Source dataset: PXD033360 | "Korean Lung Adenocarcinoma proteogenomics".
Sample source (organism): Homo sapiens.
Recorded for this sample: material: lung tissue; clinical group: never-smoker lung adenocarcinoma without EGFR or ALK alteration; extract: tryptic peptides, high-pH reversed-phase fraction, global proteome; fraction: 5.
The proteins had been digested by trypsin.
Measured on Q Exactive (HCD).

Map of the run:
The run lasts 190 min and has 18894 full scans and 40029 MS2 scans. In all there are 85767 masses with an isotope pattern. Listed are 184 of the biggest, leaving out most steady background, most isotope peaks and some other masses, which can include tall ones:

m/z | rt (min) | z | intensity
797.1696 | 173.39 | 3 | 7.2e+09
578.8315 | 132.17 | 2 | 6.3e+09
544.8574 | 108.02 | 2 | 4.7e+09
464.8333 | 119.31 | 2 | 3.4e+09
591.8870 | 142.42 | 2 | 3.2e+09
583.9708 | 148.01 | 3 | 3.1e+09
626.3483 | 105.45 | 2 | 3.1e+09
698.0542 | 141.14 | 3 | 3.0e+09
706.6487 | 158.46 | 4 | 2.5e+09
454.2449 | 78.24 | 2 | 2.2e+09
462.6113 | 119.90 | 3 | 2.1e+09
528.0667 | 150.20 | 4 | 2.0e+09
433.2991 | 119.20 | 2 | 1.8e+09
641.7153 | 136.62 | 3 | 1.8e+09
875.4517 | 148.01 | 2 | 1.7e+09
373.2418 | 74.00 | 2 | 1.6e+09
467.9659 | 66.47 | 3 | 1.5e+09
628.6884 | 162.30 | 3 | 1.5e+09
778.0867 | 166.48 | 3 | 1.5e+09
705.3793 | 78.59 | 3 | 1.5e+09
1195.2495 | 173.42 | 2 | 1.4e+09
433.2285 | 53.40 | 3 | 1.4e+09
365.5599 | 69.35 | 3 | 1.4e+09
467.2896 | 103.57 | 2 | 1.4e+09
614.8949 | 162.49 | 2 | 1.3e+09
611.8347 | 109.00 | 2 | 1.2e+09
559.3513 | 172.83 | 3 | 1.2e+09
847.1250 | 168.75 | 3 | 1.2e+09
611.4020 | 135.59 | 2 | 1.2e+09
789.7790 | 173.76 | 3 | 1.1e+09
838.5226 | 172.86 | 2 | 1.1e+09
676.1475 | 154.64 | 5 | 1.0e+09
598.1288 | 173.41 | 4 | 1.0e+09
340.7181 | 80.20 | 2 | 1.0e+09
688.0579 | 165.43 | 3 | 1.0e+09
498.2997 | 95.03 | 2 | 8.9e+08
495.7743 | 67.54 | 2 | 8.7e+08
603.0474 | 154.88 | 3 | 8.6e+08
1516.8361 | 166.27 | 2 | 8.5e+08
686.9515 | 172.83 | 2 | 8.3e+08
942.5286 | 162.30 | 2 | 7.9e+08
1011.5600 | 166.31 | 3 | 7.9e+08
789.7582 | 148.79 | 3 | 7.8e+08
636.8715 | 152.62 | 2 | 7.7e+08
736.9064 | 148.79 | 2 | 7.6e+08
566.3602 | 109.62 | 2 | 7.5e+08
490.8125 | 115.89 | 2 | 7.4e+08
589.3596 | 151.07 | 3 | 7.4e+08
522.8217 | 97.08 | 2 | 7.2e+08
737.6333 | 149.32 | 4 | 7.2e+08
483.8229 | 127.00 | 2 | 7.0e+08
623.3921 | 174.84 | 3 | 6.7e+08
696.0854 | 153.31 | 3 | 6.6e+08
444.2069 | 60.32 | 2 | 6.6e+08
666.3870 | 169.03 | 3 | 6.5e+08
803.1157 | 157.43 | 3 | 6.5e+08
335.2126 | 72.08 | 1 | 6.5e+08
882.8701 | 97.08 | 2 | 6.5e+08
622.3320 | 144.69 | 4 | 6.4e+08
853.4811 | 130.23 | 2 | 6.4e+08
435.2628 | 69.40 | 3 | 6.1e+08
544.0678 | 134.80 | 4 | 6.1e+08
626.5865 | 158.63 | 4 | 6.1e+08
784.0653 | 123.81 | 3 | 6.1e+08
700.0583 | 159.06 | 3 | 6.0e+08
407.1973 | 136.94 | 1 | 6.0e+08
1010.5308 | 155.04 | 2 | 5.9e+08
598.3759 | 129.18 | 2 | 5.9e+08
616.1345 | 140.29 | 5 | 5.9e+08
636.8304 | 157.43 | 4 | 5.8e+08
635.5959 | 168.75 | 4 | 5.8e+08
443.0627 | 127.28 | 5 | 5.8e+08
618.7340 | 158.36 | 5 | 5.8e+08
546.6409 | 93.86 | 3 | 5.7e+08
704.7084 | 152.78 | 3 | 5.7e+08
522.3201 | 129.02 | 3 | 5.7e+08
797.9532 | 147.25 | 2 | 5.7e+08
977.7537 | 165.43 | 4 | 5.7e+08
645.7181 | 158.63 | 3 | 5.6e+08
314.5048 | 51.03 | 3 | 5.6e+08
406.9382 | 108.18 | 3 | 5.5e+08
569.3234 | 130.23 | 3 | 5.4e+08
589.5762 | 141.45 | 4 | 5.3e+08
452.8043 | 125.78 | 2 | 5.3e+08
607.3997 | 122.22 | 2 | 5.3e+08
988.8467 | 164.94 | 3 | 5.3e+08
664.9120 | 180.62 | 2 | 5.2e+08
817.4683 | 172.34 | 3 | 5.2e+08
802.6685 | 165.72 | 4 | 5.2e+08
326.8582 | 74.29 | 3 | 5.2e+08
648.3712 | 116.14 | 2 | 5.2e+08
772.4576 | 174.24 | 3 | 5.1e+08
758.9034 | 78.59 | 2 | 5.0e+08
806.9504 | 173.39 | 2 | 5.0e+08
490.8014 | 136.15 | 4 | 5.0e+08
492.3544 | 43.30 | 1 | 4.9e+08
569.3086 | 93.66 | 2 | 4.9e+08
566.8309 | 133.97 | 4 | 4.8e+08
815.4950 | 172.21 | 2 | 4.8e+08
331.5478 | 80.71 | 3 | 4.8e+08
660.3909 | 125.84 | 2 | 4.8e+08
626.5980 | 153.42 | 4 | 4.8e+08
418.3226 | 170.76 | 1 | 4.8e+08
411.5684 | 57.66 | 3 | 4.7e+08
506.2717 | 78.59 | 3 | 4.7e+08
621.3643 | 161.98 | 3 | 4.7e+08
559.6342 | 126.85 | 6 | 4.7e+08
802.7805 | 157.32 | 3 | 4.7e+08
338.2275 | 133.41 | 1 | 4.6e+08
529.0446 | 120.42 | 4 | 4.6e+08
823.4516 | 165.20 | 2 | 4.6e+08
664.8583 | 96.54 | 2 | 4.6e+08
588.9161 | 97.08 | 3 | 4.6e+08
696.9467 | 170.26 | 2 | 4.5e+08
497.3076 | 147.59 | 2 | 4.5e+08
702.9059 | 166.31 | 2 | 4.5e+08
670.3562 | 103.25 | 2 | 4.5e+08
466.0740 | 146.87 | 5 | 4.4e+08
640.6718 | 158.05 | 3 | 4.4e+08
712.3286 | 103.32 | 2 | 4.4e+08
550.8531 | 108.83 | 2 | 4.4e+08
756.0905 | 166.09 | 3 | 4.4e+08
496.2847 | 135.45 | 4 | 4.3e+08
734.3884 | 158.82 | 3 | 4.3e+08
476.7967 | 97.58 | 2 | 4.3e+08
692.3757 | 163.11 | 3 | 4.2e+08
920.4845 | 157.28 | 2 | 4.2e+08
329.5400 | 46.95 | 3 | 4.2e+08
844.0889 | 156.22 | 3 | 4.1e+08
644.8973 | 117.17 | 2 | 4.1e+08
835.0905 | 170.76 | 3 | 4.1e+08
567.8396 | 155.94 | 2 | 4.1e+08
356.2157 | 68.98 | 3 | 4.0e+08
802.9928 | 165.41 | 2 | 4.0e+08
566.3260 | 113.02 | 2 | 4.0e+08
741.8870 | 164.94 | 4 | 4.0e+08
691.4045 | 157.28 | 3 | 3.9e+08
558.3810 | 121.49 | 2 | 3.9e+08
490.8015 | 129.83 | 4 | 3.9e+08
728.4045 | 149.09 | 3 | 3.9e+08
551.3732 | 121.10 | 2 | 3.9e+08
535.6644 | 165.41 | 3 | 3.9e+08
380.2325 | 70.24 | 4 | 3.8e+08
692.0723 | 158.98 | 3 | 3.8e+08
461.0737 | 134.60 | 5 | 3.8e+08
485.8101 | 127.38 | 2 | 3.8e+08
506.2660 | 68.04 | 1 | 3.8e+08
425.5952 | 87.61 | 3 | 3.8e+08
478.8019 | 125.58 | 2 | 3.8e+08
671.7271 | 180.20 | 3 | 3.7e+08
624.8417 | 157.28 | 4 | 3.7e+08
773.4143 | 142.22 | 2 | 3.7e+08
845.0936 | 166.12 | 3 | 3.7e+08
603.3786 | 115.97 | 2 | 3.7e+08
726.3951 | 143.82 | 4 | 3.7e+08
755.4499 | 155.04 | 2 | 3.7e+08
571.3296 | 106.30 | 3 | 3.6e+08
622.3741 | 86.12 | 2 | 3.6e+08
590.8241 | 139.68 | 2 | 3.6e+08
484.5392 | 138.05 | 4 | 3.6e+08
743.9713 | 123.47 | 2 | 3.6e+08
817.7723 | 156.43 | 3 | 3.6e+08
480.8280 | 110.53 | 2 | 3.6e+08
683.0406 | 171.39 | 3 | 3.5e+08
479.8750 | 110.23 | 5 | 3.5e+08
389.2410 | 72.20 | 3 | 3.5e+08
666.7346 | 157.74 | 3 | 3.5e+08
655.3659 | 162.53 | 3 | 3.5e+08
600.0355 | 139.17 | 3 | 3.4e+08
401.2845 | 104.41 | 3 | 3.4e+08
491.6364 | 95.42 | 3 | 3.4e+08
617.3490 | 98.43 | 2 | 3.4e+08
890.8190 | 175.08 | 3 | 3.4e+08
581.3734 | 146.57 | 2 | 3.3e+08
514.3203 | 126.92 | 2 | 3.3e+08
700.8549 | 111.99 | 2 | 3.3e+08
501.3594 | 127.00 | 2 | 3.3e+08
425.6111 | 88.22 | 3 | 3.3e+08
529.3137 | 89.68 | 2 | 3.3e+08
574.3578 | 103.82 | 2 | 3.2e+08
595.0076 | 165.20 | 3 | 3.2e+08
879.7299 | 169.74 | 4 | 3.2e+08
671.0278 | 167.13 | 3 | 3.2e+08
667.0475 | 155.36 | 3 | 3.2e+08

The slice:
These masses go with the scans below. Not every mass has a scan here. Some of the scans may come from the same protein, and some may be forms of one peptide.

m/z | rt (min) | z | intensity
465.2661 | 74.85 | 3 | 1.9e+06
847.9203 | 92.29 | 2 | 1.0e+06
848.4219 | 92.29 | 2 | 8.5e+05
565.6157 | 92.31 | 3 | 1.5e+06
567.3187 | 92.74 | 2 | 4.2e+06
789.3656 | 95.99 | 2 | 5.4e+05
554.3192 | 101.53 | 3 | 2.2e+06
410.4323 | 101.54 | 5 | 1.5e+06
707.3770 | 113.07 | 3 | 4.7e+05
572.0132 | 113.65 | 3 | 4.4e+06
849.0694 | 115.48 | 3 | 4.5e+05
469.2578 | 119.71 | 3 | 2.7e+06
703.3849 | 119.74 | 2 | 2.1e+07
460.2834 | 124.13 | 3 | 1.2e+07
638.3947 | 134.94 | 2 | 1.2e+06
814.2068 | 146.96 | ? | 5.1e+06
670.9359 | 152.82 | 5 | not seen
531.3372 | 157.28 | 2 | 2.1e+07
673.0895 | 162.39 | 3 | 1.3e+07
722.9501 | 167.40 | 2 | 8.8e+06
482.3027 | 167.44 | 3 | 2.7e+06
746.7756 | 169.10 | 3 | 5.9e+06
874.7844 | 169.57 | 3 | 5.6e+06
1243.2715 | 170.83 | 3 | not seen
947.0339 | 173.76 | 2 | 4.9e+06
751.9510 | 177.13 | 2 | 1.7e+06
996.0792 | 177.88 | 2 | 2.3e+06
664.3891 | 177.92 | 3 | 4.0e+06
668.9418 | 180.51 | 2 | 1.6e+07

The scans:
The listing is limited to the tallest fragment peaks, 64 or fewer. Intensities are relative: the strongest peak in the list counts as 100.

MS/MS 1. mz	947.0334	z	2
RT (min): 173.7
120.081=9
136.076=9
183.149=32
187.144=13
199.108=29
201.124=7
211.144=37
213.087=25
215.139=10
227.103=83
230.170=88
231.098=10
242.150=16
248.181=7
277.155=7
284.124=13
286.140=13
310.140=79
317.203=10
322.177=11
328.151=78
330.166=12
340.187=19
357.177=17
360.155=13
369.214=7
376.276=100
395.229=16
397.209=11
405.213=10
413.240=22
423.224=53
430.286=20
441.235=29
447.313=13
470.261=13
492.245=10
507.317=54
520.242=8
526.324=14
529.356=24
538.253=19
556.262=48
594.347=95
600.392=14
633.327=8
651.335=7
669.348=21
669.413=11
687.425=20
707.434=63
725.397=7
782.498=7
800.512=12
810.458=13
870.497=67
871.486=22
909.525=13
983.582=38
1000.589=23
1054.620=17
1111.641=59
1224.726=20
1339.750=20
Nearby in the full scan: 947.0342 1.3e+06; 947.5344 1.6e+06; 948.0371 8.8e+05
Top hit: LPETIDLGALYLSMK(tmt)
Estimated confidence: 0.99
Alternative assignments: none
Protein: Pleckstrin (PLEK, P08567)
What each peak is: 136.076 = imm. Y; 183.149 = a2; 187.144 = int(TI-CO); 199.108 = int(PE-CO); 201.124 = int(LS); 211.144 = b2; 213.087 = int(ET-H2O); 215.139 = int(TI); 227.103 = int(PE); 230.170 = tag ion; 231.098 = int(ET); 242.150 = int(LGA); 277.155 = int(LY); 286.140 = int(DLG); 310.140 = int(PET-H2O); 322.177 = b3-H2O; 328.151 = int(PET); 330.166 = int(TID); 340.187 = b3; 357.177 = int(DLGA); 376.276 = y1; 405.213 = int(GALY); 413.240 = a4; 423.224 = b4-H2O; 441.235 = b4; 507.317 = y2; 556.262 = int(PETID); 594.347 = y3; 651.335 = b6-H2O; 669.348 = b6; 707.434 = y4; 870.497 = y5; 983.582 = y6; 1054.620 = y7; 1111.641 = y8; 1224.726 = y9; 1339.750 = y10

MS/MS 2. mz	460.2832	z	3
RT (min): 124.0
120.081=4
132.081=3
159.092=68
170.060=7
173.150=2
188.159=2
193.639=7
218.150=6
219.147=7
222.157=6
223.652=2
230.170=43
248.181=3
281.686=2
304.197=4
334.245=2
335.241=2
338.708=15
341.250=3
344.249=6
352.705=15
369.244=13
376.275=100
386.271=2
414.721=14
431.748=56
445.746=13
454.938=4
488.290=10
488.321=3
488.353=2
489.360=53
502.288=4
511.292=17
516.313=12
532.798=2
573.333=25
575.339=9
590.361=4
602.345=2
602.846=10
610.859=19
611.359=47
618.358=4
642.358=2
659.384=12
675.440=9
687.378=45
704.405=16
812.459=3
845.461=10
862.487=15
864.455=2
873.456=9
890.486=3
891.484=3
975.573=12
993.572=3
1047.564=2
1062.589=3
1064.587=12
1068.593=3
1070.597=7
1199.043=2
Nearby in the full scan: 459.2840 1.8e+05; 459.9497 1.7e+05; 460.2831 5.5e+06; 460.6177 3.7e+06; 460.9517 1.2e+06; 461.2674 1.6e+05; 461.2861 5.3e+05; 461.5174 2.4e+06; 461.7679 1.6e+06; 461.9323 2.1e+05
Top hit: (tmt)-RFGNWLK(tmt)
Estimated confidence: 0.98
Alternative assignments: none
Protein: Isoleucine--tRNA ligase, cytoplasmic (IARS1, P41252)
What each peak is: 120.081 = imm. F; 159.092 = imm. W; 193.639 = b1++; 230.170 = tag ion; 352.705 = b4++; 376.275 = y1; 386.271 = b1; 445.746 = b5++; 489.360 = y2; 502.288 = b6++; 516.313 = b2-NH3; 573.333 = b3-NH3; 590.361 = b3; 675.440 = y3; 687.378 = b4-NH3; 704.405 = b4; 862.487 = a5; 873.456 = b5-NH3; 890.486 = b5; 891.484 = b5 M+1; 993.572 = y6

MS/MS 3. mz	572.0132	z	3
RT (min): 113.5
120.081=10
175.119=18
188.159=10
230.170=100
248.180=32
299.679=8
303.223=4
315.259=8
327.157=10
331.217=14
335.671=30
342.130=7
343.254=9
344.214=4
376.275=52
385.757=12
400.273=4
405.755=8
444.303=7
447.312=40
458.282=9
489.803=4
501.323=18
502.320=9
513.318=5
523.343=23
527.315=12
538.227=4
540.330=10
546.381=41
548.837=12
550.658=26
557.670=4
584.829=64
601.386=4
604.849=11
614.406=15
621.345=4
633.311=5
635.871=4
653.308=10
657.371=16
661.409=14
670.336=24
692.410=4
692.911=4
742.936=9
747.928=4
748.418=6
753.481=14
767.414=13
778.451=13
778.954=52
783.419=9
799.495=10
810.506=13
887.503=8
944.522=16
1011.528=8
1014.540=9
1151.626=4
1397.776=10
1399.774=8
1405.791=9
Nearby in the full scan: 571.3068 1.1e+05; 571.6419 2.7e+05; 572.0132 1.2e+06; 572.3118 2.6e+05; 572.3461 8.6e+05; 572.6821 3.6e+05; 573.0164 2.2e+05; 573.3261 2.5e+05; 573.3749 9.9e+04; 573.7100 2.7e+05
Top hit: (tmt)-TLGIRGPEDVAK(tmt)
Estimated confidence: 0.99
Alternative assignments: none
Protein: Isoleucine--tRNA ligase, cytoplasmic (IARS1, P41252)
What each peak is: 230.170 = tag ion; 303.223 = a1; 331.217 = b1; 342.130 = int(PED); 376.275 = y1; 385.757 = b5++; 405.755 = b6-NH3++; 444.303 = b2; 447.312 = y2; 501.323 = b3; 527.315 = b8++; 546.381 = y3; 584.829 = b9++; 614.406 = b4; 635.871 = y10++; 661.409 = y4; 692.410 = y11++; 692.911 = y11++ M+1; 753.481 = b5-NH3; 810.506 = b6-NH3; 887.503 = y6; 944.522 = y7; 1151.626 = b9-NH3

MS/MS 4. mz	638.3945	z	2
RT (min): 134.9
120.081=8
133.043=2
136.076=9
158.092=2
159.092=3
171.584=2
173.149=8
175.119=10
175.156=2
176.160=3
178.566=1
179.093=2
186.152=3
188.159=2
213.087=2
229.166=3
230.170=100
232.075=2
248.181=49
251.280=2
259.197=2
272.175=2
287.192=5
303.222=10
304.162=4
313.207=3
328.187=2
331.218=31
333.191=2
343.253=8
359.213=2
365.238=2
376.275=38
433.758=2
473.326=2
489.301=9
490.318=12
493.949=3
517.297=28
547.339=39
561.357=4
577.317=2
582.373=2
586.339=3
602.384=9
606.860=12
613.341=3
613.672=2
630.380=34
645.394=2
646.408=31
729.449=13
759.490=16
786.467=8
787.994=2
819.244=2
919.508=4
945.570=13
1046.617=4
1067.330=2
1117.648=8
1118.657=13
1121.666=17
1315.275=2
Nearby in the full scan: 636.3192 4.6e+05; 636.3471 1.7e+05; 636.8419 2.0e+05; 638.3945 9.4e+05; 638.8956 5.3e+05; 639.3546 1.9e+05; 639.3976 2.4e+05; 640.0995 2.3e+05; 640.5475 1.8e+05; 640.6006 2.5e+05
Top hit: (tmt)-TWLVGNK(tmt)
Estimated confidence: 0.99
Alternative assignments: none
Protein: Tuberin (TSC2, P49815)
What each peak is: 159.092 = imm. W; 230.170 = tag ion; 303.222 = a1; 331.218 = b1; 376.275 = y1; 489.301 = a2; 490.318 = y2; 517.297 = b2; 547.339 = y3; 602.384 = a3; 630.380 = b3; 646.408 = y4; 729.449 = b4; 759.490 = y5; 786.467 = b5; 945.570 = y6

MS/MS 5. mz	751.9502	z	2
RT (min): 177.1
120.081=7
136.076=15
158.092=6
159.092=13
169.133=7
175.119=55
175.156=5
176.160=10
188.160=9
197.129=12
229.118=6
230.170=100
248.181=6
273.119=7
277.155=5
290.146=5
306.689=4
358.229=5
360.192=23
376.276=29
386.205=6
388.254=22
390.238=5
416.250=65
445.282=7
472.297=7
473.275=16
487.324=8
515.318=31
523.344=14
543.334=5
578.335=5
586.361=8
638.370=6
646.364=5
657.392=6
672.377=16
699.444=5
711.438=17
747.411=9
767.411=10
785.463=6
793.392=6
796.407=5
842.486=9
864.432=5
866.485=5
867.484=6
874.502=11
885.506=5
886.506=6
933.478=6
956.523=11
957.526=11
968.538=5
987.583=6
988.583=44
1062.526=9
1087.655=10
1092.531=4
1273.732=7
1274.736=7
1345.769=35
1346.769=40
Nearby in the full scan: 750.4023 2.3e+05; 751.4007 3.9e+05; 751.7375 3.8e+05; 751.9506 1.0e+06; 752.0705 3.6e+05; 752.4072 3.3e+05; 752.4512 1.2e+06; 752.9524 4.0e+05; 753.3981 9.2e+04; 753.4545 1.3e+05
Top hit: (tmt)-WVPVYLLLDR
Estimated confidence: 0.99
Alternative assignments: none
Protein: Protein FAM83E (FAM83E, Q2M2I3)
What each peak is: 136.076 = imm. Y; 158.092 = y1-NH3; 159.092 = imm. W; 175.119 = y1; 230.170 = tag ion; 273.119 = y2-NH3; 290.146 = y2; 306.689 = y5-NH3++; 360.192 = int(PVY); 386.205 = y3-NH3; 388.254 = a1; 390.238 = int(YLL); 416.250 = b1; 473.275 = int(PVYL); 487.324 = a2; 515.318 = b2; 586.361 = int(PVYLL); 699.444 = int(PVYLLL); 711.438 = b4; 874.502 = b5; 987.583 = b6; 988.583 = y8; 1087.655 = y9

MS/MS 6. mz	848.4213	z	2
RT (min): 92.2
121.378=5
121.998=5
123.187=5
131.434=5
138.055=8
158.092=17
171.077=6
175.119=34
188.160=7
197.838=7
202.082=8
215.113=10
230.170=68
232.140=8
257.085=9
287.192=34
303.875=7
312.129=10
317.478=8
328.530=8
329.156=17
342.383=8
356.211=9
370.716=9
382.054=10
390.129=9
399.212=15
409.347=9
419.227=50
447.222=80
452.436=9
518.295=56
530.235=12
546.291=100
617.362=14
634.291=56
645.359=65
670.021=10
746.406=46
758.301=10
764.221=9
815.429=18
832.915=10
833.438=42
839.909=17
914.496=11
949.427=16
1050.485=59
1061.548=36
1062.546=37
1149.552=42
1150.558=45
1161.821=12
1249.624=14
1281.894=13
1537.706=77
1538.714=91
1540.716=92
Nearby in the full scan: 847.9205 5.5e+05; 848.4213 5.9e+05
Top hit: (tmt)-GC(cam)VVTSVESNSNGR at M+1
Estimated confidence: 0.99
Alternative assignments: none
Protein: Pleckstrin (PLEK, P08567)
What each peak is: 158.092 = y1-NH3; 175.119 = y1; 202.082 = int(SN); 215.113 = y2-NH3; 230.170 = tag ion; 232.140 = y2; 287.192 = b1; 329.156 = y3-NH3; 419.227 = a2; 447.222 = b2; 518.295 = a3; 530.235 = y5-NH3; 546.291 = b3; 617.362 = a4; 634.291 = y6; 645.359 = b4; 746.406 = b5; 815.429 = b6-H2O; 833.438 = b6; 914.496 = b7-H2O; 949.427 = y9; 1050.485 = y10; 1061.548 = b8; 1062.546 = b8 M+1; 1149.552 = y11; 1150.558 = y11 M+1

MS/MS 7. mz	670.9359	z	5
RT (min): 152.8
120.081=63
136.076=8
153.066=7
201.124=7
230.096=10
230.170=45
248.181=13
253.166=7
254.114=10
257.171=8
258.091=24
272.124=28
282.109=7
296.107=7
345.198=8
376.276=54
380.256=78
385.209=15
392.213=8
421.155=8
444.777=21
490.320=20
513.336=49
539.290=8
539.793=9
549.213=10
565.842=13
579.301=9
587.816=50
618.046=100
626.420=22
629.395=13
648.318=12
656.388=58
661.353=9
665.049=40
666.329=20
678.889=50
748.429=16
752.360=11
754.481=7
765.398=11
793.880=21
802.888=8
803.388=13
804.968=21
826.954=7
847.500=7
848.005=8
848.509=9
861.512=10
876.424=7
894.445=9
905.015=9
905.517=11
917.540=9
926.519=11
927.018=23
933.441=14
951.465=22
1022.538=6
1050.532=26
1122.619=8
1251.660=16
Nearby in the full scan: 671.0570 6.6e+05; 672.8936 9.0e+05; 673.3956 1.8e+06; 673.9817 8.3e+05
Top hit: (tmt)-DFSSVEGVSMEP(ox)GTFNVFPC(cam)YQLHK(tmt) at M+1
Estimated confidence: 0.65
Alternative assignments: (tmt)-DFSSVEGVSM(ox)EPGTFNVFPC(cam)YQLHK(tmt) at M+1 [0.25]
Protein: Collagen alpha-1(XIV) chain (COL14A1, Q05707)
What each peak is, assuming the first: 120.081 = imm. F; 136.076 = imm. Y; 230.170 = tag ion; 254.114 = int(P(ox)GT-H2O); 257.171 = y2++; 272.124 = int(P(ox)GT); 345.198 = b1; 376.276 = y1; 385.209 = int(VEGV); 392.213 = y7+++; 421.155 = int(PC(cam)Y); 513.336 = y2; 539.290 = y6++; 539.793 = y6++ M+1; 549.213 = int(PC(cam)YQ); 579.301 = b3; 587.816 = y7++; 626.420 = y3; 648.318 = b4-H2O; 661.353 = y8++; 666.329 = b4; 754.481 = y4; 765.398 = b5; 876.424 = b6-H2O; 894.445 = b6; 917.540 = y5; 951.465 = b7; 1022.538 = a8; 1050.532 = b8

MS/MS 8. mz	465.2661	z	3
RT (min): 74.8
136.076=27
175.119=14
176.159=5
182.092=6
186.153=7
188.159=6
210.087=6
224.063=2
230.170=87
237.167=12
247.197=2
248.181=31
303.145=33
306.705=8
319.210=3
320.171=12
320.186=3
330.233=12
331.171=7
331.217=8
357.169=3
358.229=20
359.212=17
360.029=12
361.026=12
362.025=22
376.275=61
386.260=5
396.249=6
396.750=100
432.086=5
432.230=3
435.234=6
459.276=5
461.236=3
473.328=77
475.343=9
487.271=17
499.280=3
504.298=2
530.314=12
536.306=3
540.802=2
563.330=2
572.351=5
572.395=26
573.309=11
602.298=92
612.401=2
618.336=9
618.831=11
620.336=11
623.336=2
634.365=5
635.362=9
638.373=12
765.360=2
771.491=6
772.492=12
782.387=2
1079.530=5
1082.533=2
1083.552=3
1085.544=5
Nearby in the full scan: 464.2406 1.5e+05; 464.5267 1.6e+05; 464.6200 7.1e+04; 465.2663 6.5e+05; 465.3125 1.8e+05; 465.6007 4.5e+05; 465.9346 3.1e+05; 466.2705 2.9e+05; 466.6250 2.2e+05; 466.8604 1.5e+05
Top hit: (tmt)-EQDYRPK(tmt)
Estimated confidence: 0.99
Alternative assignments: none
Protein: Eukaryotic translation initiation factor 4E transporter (EIF4ENIF1, Q9NRA8)
What each peak is: 136.076 = imm. Y; 230.170 = tag ion; 237.167 = y2++; 306.705 = y3-NH3++; 320.171 = int(YR); 331.217 = a1; 359.212 = b1; 376.275 = y1; 396.750 = y4++; 459.276 = a2; 461.236 = b5++; 473.328 = y2; 487.271 = b2; 602.298 = b3; 612.401 = y3-NH3; 765.360 = b4

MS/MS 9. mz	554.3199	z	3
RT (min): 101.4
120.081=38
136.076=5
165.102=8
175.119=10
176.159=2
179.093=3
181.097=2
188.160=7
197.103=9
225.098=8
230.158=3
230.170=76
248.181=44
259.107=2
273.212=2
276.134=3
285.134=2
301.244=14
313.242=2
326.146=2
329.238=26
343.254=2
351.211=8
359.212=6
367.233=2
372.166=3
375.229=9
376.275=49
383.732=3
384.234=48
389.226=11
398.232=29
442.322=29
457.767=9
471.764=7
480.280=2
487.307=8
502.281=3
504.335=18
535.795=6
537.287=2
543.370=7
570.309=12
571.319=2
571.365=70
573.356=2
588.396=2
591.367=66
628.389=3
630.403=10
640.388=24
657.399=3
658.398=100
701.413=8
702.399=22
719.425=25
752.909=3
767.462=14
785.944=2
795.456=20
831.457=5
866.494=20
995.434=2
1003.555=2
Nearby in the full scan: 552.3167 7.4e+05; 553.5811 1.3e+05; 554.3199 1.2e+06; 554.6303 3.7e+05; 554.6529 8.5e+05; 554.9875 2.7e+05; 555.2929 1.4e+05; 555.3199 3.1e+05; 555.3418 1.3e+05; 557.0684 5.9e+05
Top hit: (tmt)-VLESHFQSQK(tmt)
Estimated confidence: 0.99
Alternative assignments: none
Protein: Unconventional myosin-Vc (MYO5C, Q9NQX4)
What each peak is: 120.081 = imm. F; 197.103 = int(SH-CO); 225.098 = int(SH); 230.170 = tag ion; 276.134 = int(FQ); 285.134 = int(HF); 301.244 = a1; 329.238 = b1; 351.211 = y4-H2O++; 372.166 = int(SHF); 376.275 = y1; 389.226 = b5-H2O++; 398.232 = b5++; 442.322 = b2; 471.764 = b6++; 487.307 = y2-NH3; 502.281 = y6++; 504.335 = y2; 535.795 = b7++; 537.287 = y7-NH3++; 543.370 = a3; 570.309 = b8-H2O++; 571.365 = b3; 573.356 = y3-H2O; 591.367 = y3; 630.403 = a4; 640.388 = b4-H2O; 658.398 = b4; 701.413 = y4-H2O; 702.399 = y4-NH3; 719.425 = y4; 767.462 = a5; 795.456 = b5; 866.494 = y5; 1003.555 = y6

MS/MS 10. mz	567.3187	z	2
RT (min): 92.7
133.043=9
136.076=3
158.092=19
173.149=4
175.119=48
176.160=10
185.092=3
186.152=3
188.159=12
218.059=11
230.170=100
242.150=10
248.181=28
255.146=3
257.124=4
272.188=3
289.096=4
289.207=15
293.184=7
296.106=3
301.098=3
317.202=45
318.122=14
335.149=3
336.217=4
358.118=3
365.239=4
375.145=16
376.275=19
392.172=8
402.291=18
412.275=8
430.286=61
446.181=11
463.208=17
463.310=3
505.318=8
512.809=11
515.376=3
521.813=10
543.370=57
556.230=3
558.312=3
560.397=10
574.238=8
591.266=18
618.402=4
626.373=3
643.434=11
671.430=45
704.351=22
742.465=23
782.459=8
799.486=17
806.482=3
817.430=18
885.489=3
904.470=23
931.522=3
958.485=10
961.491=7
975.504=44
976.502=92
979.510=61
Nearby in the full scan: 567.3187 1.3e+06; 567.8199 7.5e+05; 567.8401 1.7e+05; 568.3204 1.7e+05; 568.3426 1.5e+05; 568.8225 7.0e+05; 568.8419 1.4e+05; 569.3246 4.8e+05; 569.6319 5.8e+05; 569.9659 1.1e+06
Top hit: (tmt)-SIIQAGC(cam)R
Estimated confidence: 0.99
Alternative assignments: none
Protein: NADPH-dependent 3-demethoxyubiquinone 3-hydroxylase, mitochondrial (COQ7, Q99807)
What each peak is: 133.043 = imm. C(cam); 158.092 = y1-NH3; 175.119 = y1; 218.059 = int(GC(cam)); 230.170 = tag ion; 242.150 = int(IQ); 257.124 = int(QAG); 289.096 = int(AGC(cam)); 289.207 = a1; 317.202 = b1; 318.122 = y2-NH3; 335.149 = y2; 375.145 = y3-NH3; 392.172 = y3; 402.291 = a2; 412.275 = b2-H2O; 430.286 = b2; 446.181 = y4-NH3; 463.208 = y4; 515.376 = a3; 543.370 = b3; 558.312 = precursor-H2O++; 574.238 = y5-NH3; 591.266 = y5; 643.434 = a4; 671.430 = b4; 704.351 = y6; 742.465 = b5; 782.459 = b6-NH3; 799.486 = b6; 817.430 = y7

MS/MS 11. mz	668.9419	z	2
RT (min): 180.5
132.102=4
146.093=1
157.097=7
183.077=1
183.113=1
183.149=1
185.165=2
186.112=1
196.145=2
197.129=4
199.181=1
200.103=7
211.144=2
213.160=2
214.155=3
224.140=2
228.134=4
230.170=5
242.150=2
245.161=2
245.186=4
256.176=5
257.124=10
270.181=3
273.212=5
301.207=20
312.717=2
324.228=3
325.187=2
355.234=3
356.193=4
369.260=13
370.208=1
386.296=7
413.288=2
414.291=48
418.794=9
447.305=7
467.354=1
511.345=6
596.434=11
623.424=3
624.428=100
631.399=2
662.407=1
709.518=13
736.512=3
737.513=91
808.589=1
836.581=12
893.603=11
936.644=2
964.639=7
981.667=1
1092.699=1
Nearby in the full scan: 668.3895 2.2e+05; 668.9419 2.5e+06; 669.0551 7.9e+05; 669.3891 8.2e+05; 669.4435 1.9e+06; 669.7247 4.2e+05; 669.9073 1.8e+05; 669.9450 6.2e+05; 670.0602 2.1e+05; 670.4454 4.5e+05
Top hit: (tmt)-ALPLIVGAQLI
Estimated confidence: 0.99
Alternative assignments: none
Protein: Heterochromatin protein 1-binding protein 3 (HP1BP3, Q5SSJ5)
What each peak is: 132.102 = y1; 157.097 = int(VG); 183.149 = int(LP-CO); 185.165 = int(IV-CO); 200.103 = int(AQ); 211.144 = int(LP); 213.160 = int(IV); 214.155 = int(QL-CO); 228.134 = int(VGA); 230.170 = tag ion; 242.150 = int(QL); 245.186 = y2; 257.124 = int(GAQ); 270.181 = int(IVG); 273.212 = a1; 301.207 = b1; 324.228 = int(LPL); 355.234 = y3-H2O; 356.193 = int(VGAQ); 370.208 = int(GAQL); 386.296 = a2; 414.291 = b2; 511.345 = b3; 596.434 = a4; 624.428 = b4; 709.518 = a5; 737.513 = b5; 808.589 = a6; 836.581 = b6; 893.603 = b7; 936.644 = a8; 964.639 = b8; 1092.699 = b9

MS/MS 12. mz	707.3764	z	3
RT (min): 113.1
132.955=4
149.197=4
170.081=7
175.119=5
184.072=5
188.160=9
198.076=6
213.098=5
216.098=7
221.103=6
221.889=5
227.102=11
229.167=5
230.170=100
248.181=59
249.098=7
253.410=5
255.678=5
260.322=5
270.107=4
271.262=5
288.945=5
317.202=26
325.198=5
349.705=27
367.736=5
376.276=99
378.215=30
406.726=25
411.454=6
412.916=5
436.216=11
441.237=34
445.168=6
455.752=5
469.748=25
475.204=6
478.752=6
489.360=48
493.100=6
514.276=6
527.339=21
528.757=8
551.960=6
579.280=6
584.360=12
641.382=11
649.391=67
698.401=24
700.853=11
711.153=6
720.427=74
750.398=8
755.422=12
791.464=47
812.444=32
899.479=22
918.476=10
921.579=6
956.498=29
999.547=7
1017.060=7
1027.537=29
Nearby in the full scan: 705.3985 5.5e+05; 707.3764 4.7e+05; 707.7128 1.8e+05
Top hit: (tmt)-SPLGGGGGSGASSQAAC(cam)LK(tmt)
Estimated confidence: 0.99
Alternative assignments: none
Protein: Male-specific lethal 1 homolog (MSL1, Q68DK7)
What each peak is: 216.098 = int(SQ); 230.170 = tag ion; 317.202 = b1; 325.198 = y3++; 376.276 = y1; 489.360 = y2; 527.339 = b3; 584.360 = b4; 641.382 = b5; 649.391 = y3; 698.401 = b6; 720.427 = y4; 755.422 = b7; 791.464 = y5; 812.444 = b8; 899.479 = b9; 956.498 = b10; 999.547 = a11; 1027.537 = b11

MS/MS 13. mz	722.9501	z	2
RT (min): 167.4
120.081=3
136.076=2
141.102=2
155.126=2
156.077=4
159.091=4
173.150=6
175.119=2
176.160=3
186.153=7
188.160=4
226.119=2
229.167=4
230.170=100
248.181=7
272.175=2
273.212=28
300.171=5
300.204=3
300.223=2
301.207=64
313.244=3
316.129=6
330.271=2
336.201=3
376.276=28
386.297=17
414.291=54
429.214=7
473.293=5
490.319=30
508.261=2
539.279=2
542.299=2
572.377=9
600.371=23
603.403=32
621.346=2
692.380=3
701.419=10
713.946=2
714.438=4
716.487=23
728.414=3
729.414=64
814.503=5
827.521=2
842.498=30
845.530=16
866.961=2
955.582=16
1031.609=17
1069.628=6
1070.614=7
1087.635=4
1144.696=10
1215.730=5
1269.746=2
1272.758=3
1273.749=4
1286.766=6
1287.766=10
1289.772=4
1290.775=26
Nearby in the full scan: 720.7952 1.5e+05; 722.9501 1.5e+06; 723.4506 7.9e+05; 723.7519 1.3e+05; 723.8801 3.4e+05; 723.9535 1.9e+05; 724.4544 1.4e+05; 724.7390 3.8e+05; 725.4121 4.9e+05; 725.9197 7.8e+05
Top hit: (tmt)-ALWEILNK(tmt)
Estimated confidence: 0.99
Alternative assignments: none
Protein: Collagen alpha-1(XIV) chain (COL14A1, Q05707)
What each peak is: 159.091 = imm. W; 230.170 = tag ion; 272.175 = int(LW-CO); 273.212 = a1; 300.171 = int(LW); 301.207 = b1; 316.129 = int(WE); 376.276 = y1; 386.297 = a2; 414.291 = b2; 429.214 = int(LWE); 473.293 = y2-NH3; 490.319 = y2; 542.299 = int(LWEI); 572.377 = a3; 600.371 = b3; 603.403 = y3; 701.419 = a4; 713.946 = precursor-H2O++; 714.438 = precursor-NH3++; 716.487 = y4; 729.414 = b4; 814.503 = a5; 827.521 = y5-H2O; 842.498 = b5; 845.530 = y5; 955.582 = b6; 1031.609 = y6; 1069.628 = b7; 1144.696 = y7

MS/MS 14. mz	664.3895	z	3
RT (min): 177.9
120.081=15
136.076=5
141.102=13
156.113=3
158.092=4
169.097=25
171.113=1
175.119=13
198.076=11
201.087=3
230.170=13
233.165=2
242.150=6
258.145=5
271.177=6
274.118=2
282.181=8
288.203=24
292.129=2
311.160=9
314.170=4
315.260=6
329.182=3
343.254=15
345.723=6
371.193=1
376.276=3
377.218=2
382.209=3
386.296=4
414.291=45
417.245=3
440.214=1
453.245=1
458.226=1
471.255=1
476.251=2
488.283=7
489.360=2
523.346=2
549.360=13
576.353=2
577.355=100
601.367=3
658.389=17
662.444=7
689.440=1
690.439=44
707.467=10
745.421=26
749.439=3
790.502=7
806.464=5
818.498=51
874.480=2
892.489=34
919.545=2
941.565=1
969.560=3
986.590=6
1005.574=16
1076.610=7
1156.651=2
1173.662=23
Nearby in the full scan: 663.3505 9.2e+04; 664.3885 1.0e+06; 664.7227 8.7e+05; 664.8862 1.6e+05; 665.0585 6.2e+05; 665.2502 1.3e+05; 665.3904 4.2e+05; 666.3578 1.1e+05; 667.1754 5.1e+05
Top hit: (tmt)-LAYLQPALFSGLAELR
Estimated confidence: 0.99
Alternative assignments: none
Protein: Insulin-like growth factor-binding protein complex acid labile subunit (IGFALS, P35858)
What each peak is: 120.081 = imm. F; 136.076 = imm. Y; 141.102 = int(PA-CO); 158.092 = y1-NH3; 169.097 = int(PA); 171.113 = int(GL); 175.119 = y1; 201.087 = int(AE); 230.170 = tag ion; 242.150 = int(LQ); 258.145 = int(SGL); 271.177 = y2-NH3; 274.118 = int(FSG-H2O); 282.181 = int(PAL); 288.203 = y2; 292.129 = int(FSG); 314.170 = int(LAE); 315.260 = a1; 329.182 = int(SGLA); 343.254 = b1; 371.193 = int(GLAE); 386.296 = a2; 414.291 = b2; 417.245 = y3; 471.255 = y4-NH3; 476.251 = int(AYLQ); 488.283 = y4; 549.360 = a3; 577.355 = b3; 601.367 = y5; 658.389 = y6; 662.444 = a4; 690.439 = b4; 745.421 = y7; 790.502 = a5; 818.498 = b5; 874.480 = y8-H2O; 892.489 = y8; 969.560 = b7-NH3; 986.590 = b7; 1005.574 = y9; 1076.610 = y10; 1173.662 = y11

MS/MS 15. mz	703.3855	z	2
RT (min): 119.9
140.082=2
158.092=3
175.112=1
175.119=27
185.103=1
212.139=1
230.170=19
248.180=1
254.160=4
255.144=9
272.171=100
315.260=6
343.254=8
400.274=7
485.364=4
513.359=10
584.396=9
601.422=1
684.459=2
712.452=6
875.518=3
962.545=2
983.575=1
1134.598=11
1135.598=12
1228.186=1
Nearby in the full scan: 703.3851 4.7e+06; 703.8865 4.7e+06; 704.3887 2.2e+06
Top hit: (tmt)-IGLAQYSGDPR
Estimated confidence: 0.99
Alternative assignments: none
Protein: Collagen alpha-1(XIV) chain (COL14A1, Q05707)
What each peak is: 158.092 = y1-NH3; 175.119 = y1; 230.170 = tag ion; 254.160 = y2-H2O; 255.144 = y2-NH3; 272.171 = y2; 315.260 = a1; 343.254 = b1; 400.274 = b2; 485.364 = a3; 513.359 = b3; 584.396 = b4; 684.459 = a5; 712.452 = b5; 875.518 = b6; 962.545 = b7; 1134.598 = b9; 1135.598 = b9 M+1

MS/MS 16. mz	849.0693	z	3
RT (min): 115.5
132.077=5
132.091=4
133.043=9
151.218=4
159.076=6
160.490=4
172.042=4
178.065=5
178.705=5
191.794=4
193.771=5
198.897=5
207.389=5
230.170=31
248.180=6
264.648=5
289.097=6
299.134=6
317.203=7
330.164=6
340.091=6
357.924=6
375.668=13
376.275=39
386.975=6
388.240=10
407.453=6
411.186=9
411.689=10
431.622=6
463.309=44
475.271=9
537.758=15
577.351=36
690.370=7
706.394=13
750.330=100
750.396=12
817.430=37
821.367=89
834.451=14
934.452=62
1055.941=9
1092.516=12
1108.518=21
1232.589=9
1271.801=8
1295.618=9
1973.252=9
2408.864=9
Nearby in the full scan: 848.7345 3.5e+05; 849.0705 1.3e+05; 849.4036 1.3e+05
Top hit: no reliable match

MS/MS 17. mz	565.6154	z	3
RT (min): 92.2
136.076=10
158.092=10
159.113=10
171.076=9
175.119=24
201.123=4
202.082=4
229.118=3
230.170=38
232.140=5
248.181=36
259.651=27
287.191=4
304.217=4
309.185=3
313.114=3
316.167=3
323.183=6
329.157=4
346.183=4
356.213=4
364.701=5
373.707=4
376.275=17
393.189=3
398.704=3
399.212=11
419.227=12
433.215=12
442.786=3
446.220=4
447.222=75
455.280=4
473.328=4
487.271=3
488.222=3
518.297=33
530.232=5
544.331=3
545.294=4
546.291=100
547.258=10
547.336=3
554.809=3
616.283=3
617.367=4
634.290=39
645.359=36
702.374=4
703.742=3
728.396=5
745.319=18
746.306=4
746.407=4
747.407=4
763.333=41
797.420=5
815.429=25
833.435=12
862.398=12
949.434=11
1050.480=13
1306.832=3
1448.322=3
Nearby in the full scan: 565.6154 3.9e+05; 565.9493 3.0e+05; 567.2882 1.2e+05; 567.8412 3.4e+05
Top hit: (tmt)-GC(cam)VVTSVESNSNGR
Estimated confidence: 0.99
Alternative assignments: none
Protein: Pleckstrin (PLEK, P08567)
What each peak is: 158.092 = y1-NH3; 175.119 = y1; 201.123 = int(VT); 202.082 = int(SN); 229.118 = int(VE); 230.170 = tag ion; 232.140 = y2; 287.191 = b1; 329.157 = y3-NH3; 346.183 = y3; 419.227 = a2; 433.215 = y4; 447.222 = b2; 518.297 = a3; 530.232 = y5-NH3; 546.291 = b3; 547.258 = y5; 616.283 = y6-H2O; 617.367 = a4; 634.290 = y6; 645.359 = b4; 728.396 = b5-H2O; 745.319 = y7-H2O; 746.306 = y7-NH3; 746.407 = b5; 763.333 = y7; 815.429 = b6-H2O; 833.435 = b6; 862.398 = y8; 949.434 = y9; 1050.480 = y10

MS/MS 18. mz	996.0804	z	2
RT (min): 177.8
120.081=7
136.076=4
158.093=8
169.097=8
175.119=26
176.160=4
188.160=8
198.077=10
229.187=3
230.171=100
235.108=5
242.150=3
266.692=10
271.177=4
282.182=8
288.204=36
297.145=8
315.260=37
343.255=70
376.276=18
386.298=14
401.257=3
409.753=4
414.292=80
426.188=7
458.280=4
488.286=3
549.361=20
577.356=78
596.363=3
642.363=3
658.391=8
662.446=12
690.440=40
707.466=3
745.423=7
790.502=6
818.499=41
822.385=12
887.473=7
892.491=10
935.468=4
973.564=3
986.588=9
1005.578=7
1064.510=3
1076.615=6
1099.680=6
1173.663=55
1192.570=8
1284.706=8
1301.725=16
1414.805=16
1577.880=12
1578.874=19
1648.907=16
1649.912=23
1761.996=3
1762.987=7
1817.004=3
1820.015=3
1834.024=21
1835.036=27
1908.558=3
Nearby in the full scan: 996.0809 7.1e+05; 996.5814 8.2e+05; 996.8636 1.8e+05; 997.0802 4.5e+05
Same neutral mass as scan 14, in a different charge state and at about the same time. Shared peaks include scan 14's y2, y4, y6, y7, y8, y9, y10 and y11.
Top hit: (tmt)-LAYLQPALFSGLAELR
Estimated confidence: 0.99
Alternative assignments: none
Protein: Insulin-like growth factor-binding protein complex acid labile subunit (IGFALS, P35858)
What each peak is: 120.081 = imm. F; 136.076 = imm. Y; 158.093 = y1-NH3; 169.097 = int(PA); 175.119 = y1; 230.171 = tag ion; 235.108 = int(AY); 242.150 = int(LQ); 271.177 = y2-NH3; 282.182 = int(PAL); 288.204 = y2; 315.260 = a1; 343.255 = b1; 386.298 = a2; 414.292 = b2; 488.286 = y4; 549.361 = a3; 577.356 = b3; 642.363 = y12-H2O++; 658.391 = y6; 662.446 = a4; 690.440 = b4; 745.423 = y7; 790.502 = a5; 818.499 = b5; 892.491 = y8; 986.588 = b7; 1005.578 = y9; 1076.615 = y10; 1099.680 = b8; 1173.663 = y11; 1284.706 = y12-NH3; 1301.725 = y12; 1414.805 = y13; 1577.880 = y14; 1578.874 = y14 M+1; 1648.907 = y15; 1649.912 = y15 M+1

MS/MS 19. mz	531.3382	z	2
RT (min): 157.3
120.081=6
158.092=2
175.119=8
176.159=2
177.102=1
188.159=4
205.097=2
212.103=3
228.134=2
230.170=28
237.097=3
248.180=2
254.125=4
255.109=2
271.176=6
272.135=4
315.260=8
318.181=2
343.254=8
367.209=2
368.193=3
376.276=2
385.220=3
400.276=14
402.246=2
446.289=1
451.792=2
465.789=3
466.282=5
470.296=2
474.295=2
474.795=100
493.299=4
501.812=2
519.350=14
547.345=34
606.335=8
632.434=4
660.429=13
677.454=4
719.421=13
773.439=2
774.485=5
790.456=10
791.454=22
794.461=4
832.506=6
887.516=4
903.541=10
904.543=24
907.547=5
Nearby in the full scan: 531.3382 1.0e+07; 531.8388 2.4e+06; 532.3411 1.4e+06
Top hit: (tmt)-LGFLNRL
Estimated confidence: 0.98
Alternative assignments: none
Protein: Unconventional myosin-Vc (MYO5C, Q9NQX4)
What each peak is: 120.081 = imm. F; 230.170 = tag ion; 271.176 = y2-NH3; 315.260 = a1; 318.181 = int(GFL); 343.254 = b1; 385.220 = y3-NH3; 400.276 = b2; 402.246 = y3; 465.789 = b6++; 519.350 = a3; 547.345 = b3; 632.434 = a4; 660.429 = b4; 719.421 = y6

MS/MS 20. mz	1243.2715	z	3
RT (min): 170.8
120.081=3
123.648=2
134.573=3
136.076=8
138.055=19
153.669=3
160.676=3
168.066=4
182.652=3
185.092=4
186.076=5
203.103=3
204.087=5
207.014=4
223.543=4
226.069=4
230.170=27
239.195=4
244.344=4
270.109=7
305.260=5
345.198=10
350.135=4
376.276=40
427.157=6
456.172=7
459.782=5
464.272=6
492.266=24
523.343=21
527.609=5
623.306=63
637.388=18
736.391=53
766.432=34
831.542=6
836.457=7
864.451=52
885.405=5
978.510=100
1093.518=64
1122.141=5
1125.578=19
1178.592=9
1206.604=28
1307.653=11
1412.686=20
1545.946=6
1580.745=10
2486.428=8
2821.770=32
Top hit: (tmt)-DFMIQGGDITTGDGTGGVSIYGETFPDENFK(tmt) at M+1
Estimated confidence: 0.99
Alternative assignments: none
Protein: Peptidyl-prolyl cis-trans isomerase C (PPIC, P45877)
What each peak is: 120.081 = imm. F; 136.076 = imm. Y; 185.092 = int(TT-H2O); 203.103 = int(TT); 230.170 = tag ion; 345.198 = b1; 350.135 = int(YGE); 376.276 = y1; 456.172 = int(PDEN); 464.272 = a2; 492.266 = b2; 523.343 = y2; 623.306 = b3; 637.388 = y3; 736.391 = b4; 766.432 = y4; 836.457 = a5; 864.451 = b5; 1093.518 = b8; 1125.578 = y7; 1206.604 = b9; 1307.653 = b10; 1412.686 = y10; 1580.745 = b13

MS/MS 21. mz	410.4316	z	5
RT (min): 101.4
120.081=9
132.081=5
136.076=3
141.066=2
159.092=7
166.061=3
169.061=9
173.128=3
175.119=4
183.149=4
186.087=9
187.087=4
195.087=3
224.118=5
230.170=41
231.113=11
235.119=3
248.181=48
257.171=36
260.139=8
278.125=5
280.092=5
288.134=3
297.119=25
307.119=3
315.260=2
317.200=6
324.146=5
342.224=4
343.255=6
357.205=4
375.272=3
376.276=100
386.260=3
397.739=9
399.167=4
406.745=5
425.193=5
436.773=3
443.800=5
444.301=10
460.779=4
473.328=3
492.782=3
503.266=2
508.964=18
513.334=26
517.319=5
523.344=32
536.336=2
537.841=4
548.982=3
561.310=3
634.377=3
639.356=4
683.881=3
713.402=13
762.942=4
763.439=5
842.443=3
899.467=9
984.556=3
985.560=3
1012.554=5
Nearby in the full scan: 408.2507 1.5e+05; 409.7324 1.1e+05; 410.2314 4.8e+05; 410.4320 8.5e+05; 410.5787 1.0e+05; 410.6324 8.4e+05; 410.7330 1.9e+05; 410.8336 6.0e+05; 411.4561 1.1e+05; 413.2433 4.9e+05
Top hit: (tmt)-VTWHPLSADEGLHK(tmt)
Estimated confidence: 0.90
Alternative assignments: none
Protein: Collagen alpha-1(XIV) chain (COL14A1, Q05707)
What each peak is: 159.092 = imm. W; 230.170 = tag ion; 257.171 = y2++; 342.224 = y4++; 376.276 = y1; 397.739 = y5-H2O++; 406.745 = y5++; 425.193 = int(TWH); 513.334 = y2; 639.356 = y10-H2O++

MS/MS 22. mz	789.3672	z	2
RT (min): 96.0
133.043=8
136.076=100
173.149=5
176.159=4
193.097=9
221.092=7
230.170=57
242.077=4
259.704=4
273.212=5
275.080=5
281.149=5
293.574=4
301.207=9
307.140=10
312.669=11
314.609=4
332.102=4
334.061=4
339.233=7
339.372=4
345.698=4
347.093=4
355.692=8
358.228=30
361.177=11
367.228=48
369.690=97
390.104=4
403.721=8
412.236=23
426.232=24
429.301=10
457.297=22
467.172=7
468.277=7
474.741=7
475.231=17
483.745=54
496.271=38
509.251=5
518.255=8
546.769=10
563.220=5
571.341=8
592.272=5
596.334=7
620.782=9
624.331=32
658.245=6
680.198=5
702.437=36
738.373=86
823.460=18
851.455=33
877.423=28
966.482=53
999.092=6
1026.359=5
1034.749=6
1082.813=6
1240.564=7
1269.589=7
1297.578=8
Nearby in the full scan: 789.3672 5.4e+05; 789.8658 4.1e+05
Top hit: (tmt)-HEQNIDC(cam)GGGYV
Estimated confidence: 0.99
Alternative assignments: none
Protein: Calreticulin (CALR, P27797)
What each peak is: 133.043 = imm. C(cam); 136.076 = imm. Y; 193.097 = int(GY-CO); 221.092 = int(GY); 230.170 = tag ion; 275.080 = int(C(cam)GG); 281.149 = y2; 332.102 = int(C(cam)GGG); 339.233 = a1; 367.228 = b1; 390.104 = int(DC(cam)GG); 468.277 = a2; 474.741 = b6-H2O++; 475.231 = b6-NH3++; 483.745 = b6++; 496.271 = b2; 592.272 = b8++; 596.334 = a3; 620.782 = b9++; 624.331 = b3; 738.373 = b4; 823.460 = a5; 851.455 = b5; 966.482 = b6; 1240.564 = b9; 1269.589 = a10; 1297.578 = b10

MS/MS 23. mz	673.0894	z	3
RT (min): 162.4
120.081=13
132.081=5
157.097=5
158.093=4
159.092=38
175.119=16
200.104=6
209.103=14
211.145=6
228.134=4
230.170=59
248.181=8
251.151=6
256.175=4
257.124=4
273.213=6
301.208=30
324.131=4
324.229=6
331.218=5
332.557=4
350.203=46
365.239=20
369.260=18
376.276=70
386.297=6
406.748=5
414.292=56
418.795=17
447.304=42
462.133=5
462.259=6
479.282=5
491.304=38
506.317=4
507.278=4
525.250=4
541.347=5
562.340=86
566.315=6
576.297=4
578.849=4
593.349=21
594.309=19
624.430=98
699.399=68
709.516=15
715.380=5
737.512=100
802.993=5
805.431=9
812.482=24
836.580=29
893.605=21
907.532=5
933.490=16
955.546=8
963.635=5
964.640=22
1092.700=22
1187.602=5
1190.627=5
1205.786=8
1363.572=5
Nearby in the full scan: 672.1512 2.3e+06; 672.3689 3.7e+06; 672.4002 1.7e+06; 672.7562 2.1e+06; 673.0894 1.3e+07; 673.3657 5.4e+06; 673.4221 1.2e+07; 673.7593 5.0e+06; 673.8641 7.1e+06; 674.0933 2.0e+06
Against scan 11, this peptide measures about 680.38 Da heavier. Shared peaks include that scan's b1, b2, b4, b5, b6, b7, b8 and b9. Shifted by that mass: that scan's y1 to 812.482 (y5 here).
Top hit: (tmt)-ALPLIVGAQLIHADK(tmt)
Estimated confidence: 0.99
Alternative assignments: none
Protein: Heterochromatin protein 1-binding protein 3 (HP1BP3, Q5SSJ5)
What each peak is: 157.097 = int(VG); 200.104 = int(AQ); 209.103 = int(HA); 211.145 = int(LP); 228.134 = int(VGA); 230.170 = tag ion; 251.151 = int(IH); 257.124 = int(GAQ); 273.213 = a1; 301.208 = b1; 324.131 = int(HAD); 324.229 = int(LPL); 350.203 = y4++; 376.276 = y1; 386.297 = a2; 406.748 = y5++; 414.292 = b2; 491.304 = y2; 562.340 = y3; 624.430 = b4; 699.399 = y4; 709.516 = a5; 737.512 = b5; 812.482 = y5; 836.580 = b6; 893.605 = b7; 964.640 = b8; 1092.700 = b9; 1205.786 = b10

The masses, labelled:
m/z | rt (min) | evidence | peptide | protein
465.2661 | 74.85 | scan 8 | (tmt)-EQDYRPK(tmt) | EIF4ENIF1
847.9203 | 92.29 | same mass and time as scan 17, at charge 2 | (tmt)-GC(cam)VVTSVESNSNGR | PLEK
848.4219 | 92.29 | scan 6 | (tmt)-GC(cam)VVTSVESNSNGR at M+1 | PLEK
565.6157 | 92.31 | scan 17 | (tmt)-GC(cam)VVTSVESNSNGR | PLEK
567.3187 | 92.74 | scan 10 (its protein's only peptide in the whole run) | (tmt)-SIIQAGC(cam)R | COQ7 (rests on one peptide)
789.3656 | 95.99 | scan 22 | (tmt)-HEQNIDC(cam)GGGYV | CALR
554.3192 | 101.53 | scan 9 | (tmt)-VLESHFQSQK(tmt) | MYO5C
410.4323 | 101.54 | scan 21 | (tmt)-VTWHPLSADEGLHK(tmt) | COL14A1
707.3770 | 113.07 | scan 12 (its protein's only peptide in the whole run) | (tmt)-SPLGGGGGSGASSQAAC(cam)LK(tmt) | MSL1 (rests on one peptide)
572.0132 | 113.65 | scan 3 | (tmt)-TLGIRGPEDVAK(tmt) | IARS1
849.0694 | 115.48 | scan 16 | unassigned | -
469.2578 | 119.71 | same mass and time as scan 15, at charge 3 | (tmt)-IGLAQYSGDPR | COL14A1
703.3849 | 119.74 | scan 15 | (tmt)-IGLAQYSGDPR | COL14A1
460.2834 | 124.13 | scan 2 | (tmt)-RFGNWLK(tmt) | IARS1
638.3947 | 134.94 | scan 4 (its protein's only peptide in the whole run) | (tmt)-TWLVGNK(tmt) | TSC2 (rests on one peptide)
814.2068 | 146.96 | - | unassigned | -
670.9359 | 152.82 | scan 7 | (tmt)-DFSSVEGVSMEP(ox)GTFNVFPC(cam)YQLHK(tmt) at M+1 (site uncertain) | COL14A1
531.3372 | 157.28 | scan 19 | (tmt)-LGFLNRL | MYO5C
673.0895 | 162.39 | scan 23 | (tmt)-ALPLIVGAQLIHADK(tmt) | HP1BP3
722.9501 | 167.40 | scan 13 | (tmt)-ALWEILNK(tmt) | COL14A1
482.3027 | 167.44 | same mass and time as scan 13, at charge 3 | (tmt)-ALWEILNK(tmt) | COL14A1
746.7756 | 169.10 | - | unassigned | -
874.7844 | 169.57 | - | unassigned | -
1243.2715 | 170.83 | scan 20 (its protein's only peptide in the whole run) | (tmt)-DFMIQGGDITTGDGTGGVSIYGETFPDENFK(tmt) at M+1 | PPIC (rests on one peptide)
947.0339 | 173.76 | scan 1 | LPETIDLGALYLSMK(tmt) | PLEK
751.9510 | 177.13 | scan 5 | (tmt)-WVPVYLLLDR | FAM83E
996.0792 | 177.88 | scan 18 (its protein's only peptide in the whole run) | (tmt)-LAYLQPALFSGLAELR | IGFALS (rests on one peptide)
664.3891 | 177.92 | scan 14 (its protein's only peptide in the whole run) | (tmt)-LAYLQPALFSGLAELR | IGFALS (rests on one peptide)
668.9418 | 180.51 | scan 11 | (tmt)-ALPLIVGAQLI | HP1BP3

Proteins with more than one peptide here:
- Scans 1, 6 and 17: 2 peptides of Pleckstrin (PLEK, P08567). These scans cover residues 120-134 and 294-307 of its 350 residues.
- Scans 2 and 3: 2 peptides of Isoleucine--tRNA ligase, cytoplasmic (IARS1, P41252). These scans cover residues 99-110 and 444-450 of its 1262 residues.
- Scans 7, 13, 15 and 21: 4 peptides of Collagen alpha-1(XIV) chain (COL14A1, Q05707). These scans cover residues 197-207, 642-655, 1242-1266 and 1304-1311 of its 1796 residues.
- Scans 9 and 19: 2 peptides of Unconventional myosin-Vc (MYO5C, Q9NQX4). These scans cover residues 1150-1159 and 1736-1742 of its 1742 residues.
- Scans 11 and 23: 2 peptides of Heterochromatin protein 1-binding protein 3 (HP1BP3, Q5SSJ5). These scans cover residues 15-29 of its 553 residues.